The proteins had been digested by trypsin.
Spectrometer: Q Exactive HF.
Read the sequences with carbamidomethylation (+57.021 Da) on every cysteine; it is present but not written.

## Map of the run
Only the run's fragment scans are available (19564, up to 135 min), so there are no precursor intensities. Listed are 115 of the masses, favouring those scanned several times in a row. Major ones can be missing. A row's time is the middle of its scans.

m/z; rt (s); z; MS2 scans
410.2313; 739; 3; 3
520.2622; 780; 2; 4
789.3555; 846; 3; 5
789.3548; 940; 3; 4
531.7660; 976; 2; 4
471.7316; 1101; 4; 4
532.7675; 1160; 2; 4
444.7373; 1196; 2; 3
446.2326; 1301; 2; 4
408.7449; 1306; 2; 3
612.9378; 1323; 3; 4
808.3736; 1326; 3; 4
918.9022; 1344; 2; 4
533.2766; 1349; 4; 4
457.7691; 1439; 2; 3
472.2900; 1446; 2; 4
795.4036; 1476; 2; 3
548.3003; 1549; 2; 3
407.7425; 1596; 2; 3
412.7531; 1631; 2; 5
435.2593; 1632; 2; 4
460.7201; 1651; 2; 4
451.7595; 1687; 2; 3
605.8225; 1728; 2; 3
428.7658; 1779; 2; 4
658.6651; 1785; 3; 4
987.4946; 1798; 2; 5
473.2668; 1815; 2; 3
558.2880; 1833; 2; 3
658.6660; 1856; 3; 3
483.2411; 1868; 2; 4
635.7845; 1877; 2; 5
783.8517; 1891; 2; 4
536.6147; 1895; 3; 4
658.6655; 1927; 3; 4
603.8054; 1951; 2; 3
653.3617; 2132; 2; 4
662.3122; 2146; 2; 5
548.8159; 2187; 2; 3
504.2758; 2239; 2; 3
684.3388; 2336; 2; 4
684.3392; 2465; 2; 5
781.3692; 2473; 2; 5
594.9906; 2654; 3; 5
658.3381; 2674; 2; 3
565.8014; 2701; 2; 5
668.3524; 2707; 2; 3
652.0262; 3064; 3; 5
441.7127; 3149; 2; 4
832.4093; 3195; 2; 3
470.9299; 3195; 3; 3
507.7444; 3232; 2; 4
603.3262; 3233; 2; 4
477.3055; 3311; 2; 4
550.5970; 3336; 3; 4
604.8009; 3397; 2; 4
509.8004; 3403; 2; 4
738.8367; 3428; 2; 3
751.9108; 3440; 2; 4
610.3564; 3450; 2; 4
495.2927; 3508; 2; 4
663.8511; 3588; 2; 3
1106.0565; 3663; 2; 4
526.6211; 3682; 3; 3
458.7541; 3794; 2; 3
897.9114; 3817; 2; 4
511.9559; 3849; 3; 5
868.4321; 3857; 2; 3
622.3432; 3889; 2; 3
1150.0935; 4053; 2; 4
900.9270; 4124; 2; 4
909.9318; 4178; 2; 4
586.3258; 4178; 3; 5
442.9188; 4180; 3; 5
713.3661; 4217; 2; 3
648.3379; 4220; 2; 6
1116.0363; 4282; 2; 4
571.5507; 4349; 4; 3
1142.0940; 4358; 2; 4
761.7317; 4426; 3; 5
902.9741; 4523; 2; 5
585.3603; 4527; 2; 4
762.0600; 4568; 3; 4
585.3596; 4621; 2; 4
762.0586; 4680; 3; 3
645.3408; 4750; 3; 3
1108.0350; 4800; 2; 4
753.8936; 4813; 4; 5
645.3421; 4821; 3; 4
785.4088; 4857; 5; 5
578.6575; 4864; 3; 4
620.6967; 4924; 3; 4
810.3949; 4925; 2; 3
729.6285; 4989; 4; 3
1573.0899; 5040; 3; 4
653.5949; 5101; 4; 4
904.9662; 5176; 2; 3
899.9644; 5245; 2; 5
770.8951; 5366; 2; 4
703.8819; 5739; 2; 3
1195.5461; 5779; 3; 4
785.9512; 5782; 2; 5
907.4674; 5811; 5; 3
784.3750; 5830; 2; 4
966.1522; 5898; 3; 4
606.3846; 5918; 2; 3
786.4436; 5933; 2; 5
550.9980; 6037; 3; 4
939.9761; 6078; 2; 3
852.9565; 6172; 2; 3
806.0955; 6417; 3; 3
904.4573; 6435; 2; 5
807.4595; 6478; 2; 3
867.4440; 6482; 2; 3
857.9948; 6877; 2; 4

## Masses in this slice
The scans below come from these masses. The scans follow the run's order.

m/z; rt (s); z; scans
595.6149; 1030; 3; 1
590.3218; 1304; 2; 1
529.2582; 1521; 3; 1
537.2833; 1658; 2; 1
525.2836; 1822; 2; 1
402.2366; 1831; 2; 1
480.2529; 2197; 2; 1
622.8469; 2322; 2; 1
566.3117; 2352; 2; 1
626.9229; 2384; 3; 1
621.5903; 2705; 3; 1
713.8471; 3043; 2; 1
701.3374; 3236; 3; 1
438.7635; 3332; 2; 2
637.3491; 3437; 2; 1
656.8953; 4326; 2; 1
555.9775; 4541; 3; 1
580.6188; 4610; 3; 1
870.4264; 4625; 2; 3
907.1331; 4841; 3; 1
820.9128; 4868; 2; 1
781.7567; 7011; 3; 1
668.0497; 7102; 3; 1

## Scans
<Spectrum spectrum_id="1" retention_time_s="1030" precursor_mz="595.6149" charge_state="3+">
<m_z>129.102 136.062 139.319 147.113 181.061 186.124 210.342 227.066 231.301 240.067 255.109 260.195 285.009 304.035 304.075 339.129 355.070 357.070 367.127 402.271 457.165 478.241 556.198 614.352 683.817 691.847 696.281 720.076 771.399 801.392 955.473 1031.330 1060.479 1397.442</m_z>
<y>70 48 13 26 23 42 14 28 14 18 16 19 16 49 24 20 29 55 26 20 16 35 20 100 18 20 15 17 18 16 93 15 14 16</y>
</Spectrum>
Interpretation: EDGTNGAGKPEDPDAALK
Confidence: 90%
Not ruled out: -
Peak labels: y6 = 614.352; y9 = 955.473; y1-H2O = 129.102; y9++ = 478.241; b2-H2O = 227.066; y1 = 147.113; y4 = 402.271; b6-H2O = 556.198; y14++ = 691.847; y2 = 260.195

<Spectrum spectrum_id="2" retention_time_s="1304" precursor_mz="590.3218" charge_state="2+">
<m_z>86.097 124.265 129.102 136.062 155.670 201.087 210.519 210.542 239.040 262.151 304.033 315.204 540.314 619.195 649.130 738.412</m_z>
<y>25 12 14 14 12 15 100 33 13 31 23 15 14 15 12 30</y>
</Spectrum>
Interpretation: AEGALPTPQPAK
Confidence: 90%
Not ruled out: -
Peak labels: y7 = 738.412; imm(L/I) = 86.097; y3 = 315.204; b2 = 201.087; y5 = 540.314; y1-H2O = 129.102

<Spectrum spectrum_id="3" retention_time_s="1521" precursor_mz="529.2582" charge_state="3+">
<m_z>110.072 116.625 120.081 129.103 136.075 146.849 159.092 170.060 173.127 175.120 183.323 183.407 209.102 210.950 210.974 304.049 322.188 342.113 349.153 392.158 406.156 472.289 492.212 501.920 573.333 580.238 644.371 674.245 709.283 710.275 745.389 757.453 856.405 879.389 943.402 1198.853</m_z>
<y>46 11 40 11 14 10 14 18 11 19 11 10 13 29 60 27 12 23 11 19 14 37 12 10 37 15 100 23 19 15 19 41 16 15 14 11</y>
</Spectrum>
Interpretation: QTM(ox)EDAHIATPSLR
Confidence: 90%
Not ruled out: -
Peak labels: y6 = 644.371; imm(H) = 110.072; y7 = 757.453; y4 = 472.289; y5 = 573.333; b6-H2O = 674.245; y1 = 175.120; b7-H2O++ = 406.156; int AH = 209.102; int AHI = 322.188; a3 = 349.153

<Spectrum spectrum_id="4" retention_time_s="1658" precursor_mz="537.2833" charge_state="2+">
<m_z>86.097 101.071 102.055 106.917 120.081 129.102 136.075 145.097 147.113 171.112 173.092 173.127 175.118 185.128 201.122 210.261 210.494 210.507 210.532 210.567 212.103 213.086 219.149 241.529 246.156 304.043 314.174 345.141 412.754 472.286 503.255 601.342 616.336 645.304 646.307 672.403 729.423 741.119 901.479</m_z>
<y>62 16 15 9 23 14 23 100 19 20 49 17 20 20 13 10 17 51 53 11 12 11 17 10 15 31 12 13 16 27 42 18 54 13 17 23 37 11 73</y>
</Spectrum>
Interpretation: TAGDLIQEAR
Confidence: 99%
Not ruled out: -
Peak labels: a2 = 145.097; y8 = 901.479; imm(L/I) = 86.097; y5 = 616.336; b2 = 173.092; y4 = 503.255; y6 = 729.423; y1 = 175.118; imm(Q) = 101.071; y2 = 246.156; imm(E) = 102.055; b4 = 345.141; b3-H2O = 212.103

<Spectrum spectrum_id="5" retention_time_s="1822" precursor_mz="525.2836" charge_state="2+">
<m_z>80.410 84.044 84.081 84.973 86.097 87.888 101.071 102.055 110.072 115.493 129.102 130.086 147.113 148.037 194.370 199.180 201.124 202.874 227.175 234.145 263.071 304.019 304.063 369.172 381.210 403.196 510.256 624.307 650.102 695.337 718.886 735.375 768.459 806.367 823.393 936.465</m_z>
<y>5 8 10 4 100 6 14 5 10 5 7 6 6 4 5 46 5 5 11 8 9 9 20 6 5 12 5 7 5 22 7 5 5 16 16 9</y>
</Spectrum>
Interpretation: LLQANEFSK
Confidence: 99%
Not ruled out: -
Peak labels: imm(L/I) = 86.097; a2 = 199.180; y6 = 695.337; y7 = 823.393; y7-NH3 = 806.367; imm(Q) = 101.071; y7-H2O++ = 403.196; b2 = 227.175; imm(K-NH3) = 84.081; y2 = 234.145; imm(E-H2O) = 84.044; y5 = 624.307; y1-H2O = 129.102; y1 = 147.113; y1-NH3 = 130.086; imm(E) = 102.055; y3 = 381.210; y4 = 510.256

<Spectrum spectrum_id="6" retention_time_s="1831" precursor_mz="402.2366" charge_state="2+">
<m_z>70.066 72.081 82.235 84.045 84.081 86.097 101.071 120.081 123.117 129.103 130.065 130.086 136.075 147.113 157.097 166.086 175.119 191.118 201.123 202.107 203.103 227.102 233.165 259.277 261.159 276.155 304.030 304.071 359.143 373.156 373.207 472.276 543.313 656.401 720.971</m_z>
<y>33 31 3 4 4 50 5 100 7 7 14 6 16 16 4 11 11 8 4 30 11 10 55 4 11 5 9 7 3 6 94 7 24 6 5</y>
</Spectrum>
Interpretation: FLAVPEK
Confidence: 99%
Not ruled out: -
Peak labels: imm(F) = 120.081; y3 = 373.207; a2 = 233.165; imm(L/I) = 86.097; imm(P) = 70.066; imm(V) = 72.081; y5 = 543.313; y1 = 147.113; b2 = 261.159; int PE = 227.102; y4 = 472.276; y1-H2O = 129.103; y1-NH3 = 130.086; y6 = 656.401; y2 = 276.155; imm(E-H2O) = 84.045; imm(K-NH3) = 84.081

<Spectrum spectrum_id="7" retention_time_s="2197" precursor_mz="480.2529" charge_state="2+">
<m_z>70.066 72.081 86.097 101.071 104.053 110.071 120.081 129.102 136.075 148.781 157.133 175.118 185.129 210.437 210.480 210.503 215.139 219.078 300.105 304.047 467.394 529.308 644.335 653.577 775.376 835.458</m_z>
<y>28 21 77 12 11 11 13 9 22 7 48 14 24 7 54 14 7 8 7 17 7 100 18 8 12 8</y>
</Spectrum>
Interpretation: ALMDPSLGR
Confidence: 99%
Not ruled out: -
Peak labels: y5 = 529.308; imm(L/I) = 86.097; a2 = 157.133; imm(P) = 70.066; b2 = 185.129; y6 = 644.335; y1 = 175.118; y7 = 775.376; imm(M) = 104.053

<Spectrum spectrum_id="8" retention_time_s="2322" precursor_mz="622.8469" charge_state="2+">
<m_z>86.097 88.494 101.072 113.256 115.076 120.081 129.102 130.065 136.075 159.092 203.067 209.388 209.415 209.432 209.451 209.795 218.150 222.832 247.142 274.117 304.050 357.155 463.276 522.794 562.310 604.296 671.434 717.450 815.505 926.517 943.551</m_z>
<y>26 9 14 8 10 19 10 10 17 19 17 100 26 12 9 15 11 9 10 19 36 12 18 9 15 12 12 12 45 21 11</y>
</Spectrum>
Interpretation: SDVQGSGLALVAK
Confidence: 90%
Not ruled out: -
Peak labels: y9 = 815.505; imm(L/I) = 86.097; y10-NH3 = 926.517; y10-H2O++ = 463.276; b2 = 203.067; imm(Q) = 101.072; y7 = 671.434; y10 = 943.551; y2 = 218.150; y1-H2O = 129.102

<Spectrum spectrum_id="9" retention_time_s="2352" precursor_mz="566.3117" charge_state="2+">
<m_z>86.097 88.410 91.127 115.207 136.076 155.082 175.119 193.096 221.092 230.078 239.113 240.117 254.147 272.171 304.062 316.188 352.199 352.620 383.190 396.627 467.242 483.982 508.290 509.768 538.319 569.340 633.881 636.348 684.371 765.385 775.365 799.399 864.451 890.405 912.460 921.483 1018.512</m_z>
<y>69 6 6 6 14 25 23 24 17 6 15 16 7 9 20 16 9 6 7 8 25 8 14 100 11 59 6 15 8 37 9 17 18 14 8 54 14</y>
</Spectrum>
Interpretation: IPGVEQYAVR
Confidence: 99%
Not ruled out: -
Peak labels: y9++ = 509.768; imm(L/I) = 86.097; y8 = 921.483; y6 = 765.385; int PG = 155.082; y1 = 175.119; y7 = 864.451; y5 = 636.348; y4 = 508.290; y9 = 1018.512; imm(Y) = 136.076; int PGV = 254.147; int PGVE = 383.190

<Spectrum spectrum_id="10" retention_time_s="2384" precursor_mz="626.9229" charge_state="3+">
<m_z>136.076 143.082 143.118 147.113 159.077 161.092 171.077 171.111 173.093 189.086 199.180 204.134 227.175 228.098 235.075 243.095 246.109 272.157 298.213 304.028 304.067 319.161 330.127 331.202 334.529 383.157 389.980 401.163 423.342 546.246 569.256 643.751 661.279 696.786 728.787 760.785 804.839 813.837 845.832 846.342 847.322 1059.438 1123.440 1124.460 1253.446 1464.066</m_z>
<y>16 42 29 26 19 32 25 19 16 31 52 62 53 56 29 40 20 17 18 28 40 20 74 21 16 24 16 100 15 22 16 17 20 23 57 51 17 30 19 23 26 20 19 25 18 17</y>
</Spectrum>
Interpretation: STGISM(ox)YFEHDM(ox)EDGK
Confidence: 99%
Not ruled out: -
Peak labels: y2 = 204.134; y12-CH4SO++ = 728.787; b3-H2O = 228.098; y12++ = 760.785; a2 = 161.092; b2 = 189.086; y14-CH4SO++ = 813.837; y1 = 147.113; y7 = 847.322; b2-H2O = 171.077; b3 = 246.109; y3 = 319.161; y9-CH4SO = 1059.438; y9 = 1123.440; y14++ = 845.832; y10++ = 643.751; imm(Y) = 136.076

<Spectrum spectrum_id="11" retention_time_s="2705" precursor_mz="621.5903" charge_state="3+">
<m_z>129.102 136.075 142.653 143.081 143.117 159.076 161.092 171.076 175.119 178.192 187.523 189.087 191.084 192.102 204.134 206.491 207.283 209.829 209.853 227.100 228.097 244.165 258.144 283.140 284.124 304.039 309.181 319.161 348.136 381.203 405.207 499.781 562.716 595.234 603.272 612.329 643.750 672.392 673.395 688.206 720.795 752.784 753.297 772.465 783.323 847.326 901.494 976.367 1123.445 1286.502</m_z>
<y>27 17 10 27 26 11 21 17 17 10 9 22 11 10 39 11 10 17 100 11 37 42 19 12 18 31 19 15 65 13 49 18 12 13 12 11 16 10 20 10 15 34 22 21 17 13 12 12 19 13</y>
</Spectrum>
Relative to scan 10, the neutral mass is about 16.00 Da lighter. The peaks in common include that scan's b2, y2, y3, y7, y9 and y10++. Moved by the same mass, divided by the ion's charge: scan 10's y12++ to 752.784.
Interpretation: STGISMYFEHDM(ox)EDGK
Confidence: 99%
Not ruled out: -
Peak labels: y2 = 204.134; b3-H2O = 228.097; y12++ = 752.784; y1-H2O = 129.102; b2 = 189.087; a2 = 161.092; y9 = 1123.445; int GIS = 258.144; y7-CH4SO = 783.323; b2-H2O = 171.076; imm(Y) = 136.075; y10++ = 643.750; y3 = 319.161; y10 = 1286.502; y5 = 595.234; y7 = 847.326; y8 = 976.367

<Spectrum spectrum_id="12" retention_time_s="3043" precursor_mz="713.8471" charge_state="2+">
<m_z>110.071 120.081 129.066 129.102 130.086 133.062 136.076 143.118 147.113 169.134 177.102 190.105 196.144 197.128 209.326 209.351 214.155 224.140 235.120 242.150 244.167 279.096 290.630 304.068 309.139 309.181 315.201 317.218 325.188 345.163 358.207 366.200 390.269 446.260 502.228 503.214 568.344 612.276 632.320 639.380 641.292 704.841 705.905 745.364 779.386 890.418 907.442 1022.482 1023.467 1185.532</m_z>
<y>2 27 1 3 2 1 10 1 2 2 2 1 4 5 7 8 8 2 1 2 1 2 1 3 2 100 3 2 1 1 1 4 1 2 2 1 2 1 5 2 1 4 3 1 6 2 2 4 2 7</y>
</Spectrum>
Interpretation: QIYDQFGEEGLK
Confidence: 99%
Not ruled out: -
Peak labels: imm(F) = 120.081; imm(Y) = 136.076; a2 = 214.155; y10 = 1185.532; y7 = 779.386; y6 = 632.320; prec-H2O++ = 704.841; y9 = 1022.482; y1-H2O = 129.102; y8 = 907.442; b2 = 242.150; y8-NH3 = 890.418; y1 = 147.113; y1-NH3 = 130.086; y3 = 317.218; b2-H2O = 224.140; y4 = 446.260; b4-H2O = 502.228; y11-NH3++ = 641.292; b4-NH3 = 503.214

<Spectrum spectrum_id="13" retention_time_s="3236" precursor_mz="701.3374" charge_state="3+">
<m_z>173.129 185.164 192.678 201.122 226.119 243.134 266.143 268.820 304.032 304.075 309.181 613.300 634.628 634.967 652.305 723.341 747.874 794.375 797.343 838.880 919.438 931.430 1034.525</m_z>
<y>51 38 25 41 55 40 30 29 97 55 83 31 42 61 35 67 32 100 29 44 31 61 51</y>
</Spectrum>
Interpretation: LSPQEQM(ox)DLLHAANFSER
Confidence: 90%
Not ruled out: -
Peak labels: y7 = 794.375; y6 = 723.341; y16+++ isotope = 634.967; y8 = 931.430; a2 = 173.129; y14++ = 838.880; y16+++ = 634.628; b2 = 201.122; y5 = 652.305

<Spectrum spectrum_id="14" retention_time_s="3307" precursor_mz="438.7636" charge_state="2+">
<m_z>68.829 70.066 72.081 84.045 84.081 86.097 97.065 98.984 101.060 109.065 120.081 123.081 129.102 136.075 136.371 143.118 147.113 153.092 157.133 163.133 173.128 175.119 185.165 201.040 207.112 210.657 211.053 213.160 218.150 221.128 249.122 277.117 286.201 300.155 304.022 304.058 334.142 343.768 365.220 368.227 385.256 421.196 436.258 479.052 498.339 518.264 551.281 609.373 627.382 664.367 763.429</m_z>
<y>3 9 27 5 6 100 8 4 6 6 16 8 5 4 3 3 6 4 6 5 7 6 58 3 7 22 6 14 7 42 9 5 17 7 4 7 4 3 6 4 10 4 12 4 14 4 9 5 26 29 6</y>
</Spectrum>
Interpretation: LVLDAFAK
Confidence: 99%
Not ruled out: -
Peak labels: imm(L/I) = 86.097; a2 = 185.165; y6 = 664.367; imm(V) = 72.081; imm(F) = 120.081; b2 = 213.160; y4 = 436.258; y5 = 551.281; y2 = 218.150; int LDA = 300.155; y1 = 147.113; y3 = 365.220; imm(K-NH3) = 84.081; y7 = 763.429; y1-H2O = 129.102; int DAF = 334.142

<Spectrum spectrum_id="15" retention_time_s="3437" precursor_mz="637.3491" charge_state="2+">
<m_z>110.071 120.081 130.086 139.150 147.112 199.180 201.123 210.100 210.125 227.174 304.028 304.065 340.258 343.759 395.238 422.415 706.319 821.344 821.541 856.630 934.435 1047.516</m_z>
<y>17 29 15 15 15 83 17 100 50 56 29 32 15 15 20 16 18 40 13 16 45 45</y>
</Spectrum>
Interpretation: ILLLDSDEVEK
Confidence: 99%
Not ruled out: -
Peak labels: a2 = 199.180; b2 = 227.174; y8 = 934.435; y9 = 1047.516; y7 = 821.344; y6 = 706.319; y1 = 147.112; y1-NH3 = 130.086; b3 = 340.258

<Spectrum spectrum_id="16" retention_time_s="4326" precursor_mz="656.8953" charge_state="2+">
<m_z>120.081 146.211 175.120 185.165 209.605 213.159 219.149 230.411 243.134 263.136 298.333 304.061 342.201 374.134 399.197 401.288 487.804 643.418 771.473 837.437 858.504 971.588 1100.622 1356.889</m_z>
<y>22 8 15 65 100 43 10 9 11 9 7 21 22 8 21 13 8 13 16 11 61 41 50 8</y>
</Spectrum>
Interpretation: VLELSQEILIR
Confidence: 99%
Not ruled out: -
Peak labels: a2 = 185.165; y7 = 858.504; y9 = 1100.622; b2 = 213.159; y8 = 971.588; b3 = 342.201; y6 = 771.473; y1 = 175.120; y3 = 401.288; y5 = 643.418; int LE = 243.134

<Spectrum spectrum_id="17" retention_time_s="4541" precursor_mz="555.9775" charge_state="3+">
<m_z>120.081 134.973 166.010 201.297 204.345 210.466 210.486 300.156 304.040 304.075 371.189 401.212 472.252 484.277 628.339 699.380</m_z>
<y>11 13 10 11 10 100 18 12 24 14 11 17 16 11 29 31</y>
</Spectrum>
Interpretation: IDAILAGELAAGVAPER
Confidence: 90%
Not ruled out: -
Peak labels: y7 = 699.380; y6 = 628.339; y3 = 401.212; y4 = 472.252; b3 = 300.156

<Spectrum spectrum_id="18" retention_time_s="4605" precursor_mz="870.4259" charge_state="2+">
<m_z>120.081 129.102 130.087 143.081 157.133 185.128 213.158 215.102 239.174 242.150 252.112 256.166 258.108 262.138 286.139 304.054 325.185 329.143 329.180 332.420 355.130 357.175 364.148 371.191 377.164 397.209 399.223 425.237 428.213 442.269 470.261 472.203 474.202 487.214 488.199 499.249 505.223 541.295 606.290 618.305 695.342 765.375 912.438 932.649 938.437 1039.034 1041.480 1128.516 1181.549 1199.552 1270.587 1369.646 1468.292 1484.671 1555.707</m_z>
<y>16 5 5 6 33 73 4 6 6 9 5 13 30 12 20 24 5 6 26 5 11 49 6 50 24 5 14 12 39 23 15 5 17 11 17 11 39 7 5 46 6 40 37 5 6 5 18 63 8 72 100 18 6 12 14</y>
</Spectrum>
Interpretation: IAADVAASEFFLQDDK
Confidence: 99%
Not ruled out: -
Peak labels: y11 = 1270.587; b2 = 185.128; y10 = 1199.552; y9 = 1128.516; b4 = 371.191; int LQD = 357.175; y5 = 618.305; y6 = 765.375; y4 = 505.223; y7 = 912.438; a2 = 157.133; int AAD = 258.108; int VAAS = 329.180; y3 = 377.164; int ADV = 286.139; y12 = 1369.646; y8 = 1041.480; y4-NH3 = 488.199; imm(F) = 120.081; b5 = 470.261; y14 = 1555.707; b3 = 256.166; y13 = 1484.671; y2 = 262.138; y4-H2O = 487.214; int LQ = 242.150; y10-H2O = 1181.549; b6 = 541.295; int SEF = 364.148; int DV = 215.102; int AA = 143.081; y1-NH3 = 130.087; y1-H2O = 129.102; int LQDD = 472.203

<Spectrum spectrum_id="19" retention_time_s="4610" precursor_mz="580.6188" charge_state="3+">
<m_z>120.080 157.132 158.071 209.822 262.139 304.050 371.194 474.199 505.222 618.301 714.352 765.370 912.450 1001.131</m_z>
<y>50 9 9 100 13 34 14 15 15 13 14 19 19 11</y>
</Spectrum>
Same neutral mass as scan 18, in a different charge state and at about the same time. Shared peaks include scan 18's b4, y2, y4, y5, y6 and y7.
Interpretation: IAADVAASEFFLQDDK
Confidence: 90%
Not ruled out: -
Peak labels: imm(F) = 120.080; y7 = 912.450; y6 = 765.370; y4 = 505.222; b4 = 371.194; y5 = 618.301; y2 = 262.139; a2 = 157.132

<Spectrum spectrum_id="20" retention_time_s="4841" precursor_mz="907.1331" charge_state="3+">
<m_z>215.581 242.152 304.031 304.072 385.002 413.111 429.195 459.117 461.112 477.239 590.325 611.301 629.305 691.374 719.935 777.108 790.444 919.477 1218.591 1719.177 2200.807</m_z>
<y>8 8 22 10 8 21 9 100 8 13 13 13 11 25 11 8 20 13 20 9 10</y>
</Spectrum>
Interpretation: FDGEIVPTETSLIVNGQEVTISNTR
Confidence: 90%
Not ruled out: -
Peak labels: y6 = 691.374; y7 = 790.444; y11 = 1218.591; y5 = 590.325; y4 = 477.239; y8 = 919.477; int PTET = 429.195

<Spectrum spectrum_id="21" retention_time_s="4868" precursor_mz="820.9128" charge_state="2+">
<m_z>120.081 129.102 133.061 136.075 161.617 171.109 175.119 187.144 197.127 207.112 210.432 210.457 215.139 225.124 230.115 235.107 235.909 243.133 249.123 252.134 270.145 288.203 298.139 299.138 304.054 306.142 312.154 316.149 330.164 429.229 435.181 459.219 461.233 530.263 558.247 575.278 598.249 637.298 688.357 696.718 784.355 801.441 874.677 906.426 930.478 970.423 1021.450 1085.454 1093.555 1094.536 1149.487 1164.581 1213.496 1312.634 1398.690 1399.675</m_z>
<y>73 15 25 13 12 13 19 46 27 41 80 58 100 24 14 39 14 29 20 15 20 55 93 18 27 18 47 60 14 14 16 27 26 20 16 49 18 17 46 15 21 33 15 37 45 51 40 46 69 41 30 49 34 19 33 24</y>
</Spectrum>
Interpretation: EISFAYEILNNAEK
Confidence: 99%
Not ruled out: -
Peak labels: a2 = 215.139; imm(F) = 120.081; y9 = 1093.555; y10 = 1164.581; y5 = 575.278; b3-H2O = 312.154; y6 = 688.357; y8 = 930.478; y12 = 1398.690; y7 = 801.441; b2 = 243.133; b4-H2O = 459.219; y4 = 461.233; b2-H2O = 225.124; b5-H2O = 530.263; int SFA = 306.142; y5-NH3 = 558.247; y1-H2O = 129.102; b3 = 330.164; imm(Y) = 136.075

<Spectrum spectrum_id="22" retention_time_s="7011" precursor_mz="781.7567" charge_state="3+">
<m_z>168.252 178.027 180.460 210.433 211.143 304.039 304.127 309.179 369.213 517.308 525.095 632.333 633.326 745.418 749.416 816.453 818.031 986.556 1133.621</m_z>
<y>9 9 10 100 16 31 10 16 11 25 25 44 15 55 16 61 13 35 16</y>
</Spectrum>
Interpretation: GTPLVADLVSAGEFGLALDTLQR
Confidence: 90%
Not ruled out: -
Peak labels: y7 = 816.453; y6 = 745.418; y5 = 632.333; y9 = 986.556; y4 = 517.308; int PL = 211.143; b8-H2O = 749.416; y10 = 1133.621; b4 = 369.213

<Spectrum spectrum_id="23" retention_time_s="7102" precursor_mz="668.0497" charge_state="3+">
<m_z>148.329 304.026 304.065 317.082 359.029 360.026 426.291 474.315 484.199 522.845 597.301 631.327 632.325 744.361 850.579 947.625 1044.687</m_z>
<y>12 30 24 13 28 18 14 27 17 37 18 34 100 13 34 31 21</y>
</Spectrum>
Interpretation: DPDGVLFDVPPPPILAVLK
Confidence: 90%
Not ruled out: -
Peak labels: y10++ = 522.845; y8 = 850.579; y9 = 947.625; y9++ = 474.315; y10 = 1044.687; b5 = 484.199; b7 = 744.361

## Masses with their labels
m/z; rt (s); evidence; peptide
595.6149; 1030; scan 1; EDGTNGAGKPEDPDAALK
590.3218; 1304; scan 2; AEGALPTPQPAK
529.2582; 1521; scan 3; QTM(ox)EDAHIATPSLR
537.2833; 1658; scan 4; TAGDLIQEAR
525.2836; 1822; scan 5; LLQANEFSK
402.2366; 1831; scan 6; FLAVPEK
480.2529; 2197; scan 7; ALMDPSLGR
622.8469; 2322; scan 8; SDVQGSGLALVAK
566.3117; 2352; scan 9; IPGVEQYAVR
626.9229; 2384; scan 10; STGISM(ox)YFEHDM(ox)EDGK
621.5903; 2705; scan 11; STGISMYFEHDM(ox)EDGK
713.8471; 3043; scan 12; QIYDQFGEEGLK
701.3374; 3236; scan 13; LSPQEQM(ox)DLLHAANFSER
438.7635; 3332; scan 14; LVLDAFAK
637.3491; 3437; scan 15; ILLLDSDEVEK
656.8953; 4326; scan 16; VLELSQEILIR
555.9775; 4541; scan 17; IDAILAGELAAGVAPER
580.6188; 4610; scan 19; IAADVAASEFFLQDDK
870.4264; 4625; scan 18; IAADVAASEFFLQDDK
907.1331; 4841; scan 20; FDGEIVPTETSLIVNGQEVTISNTR
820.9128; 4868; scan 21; EISFAYEILNNAEK
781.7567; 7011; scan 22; GTPLVADLVSAGEFGLALDTLQR
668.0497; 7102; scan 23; DPDGVLFDVPPPPILAVLK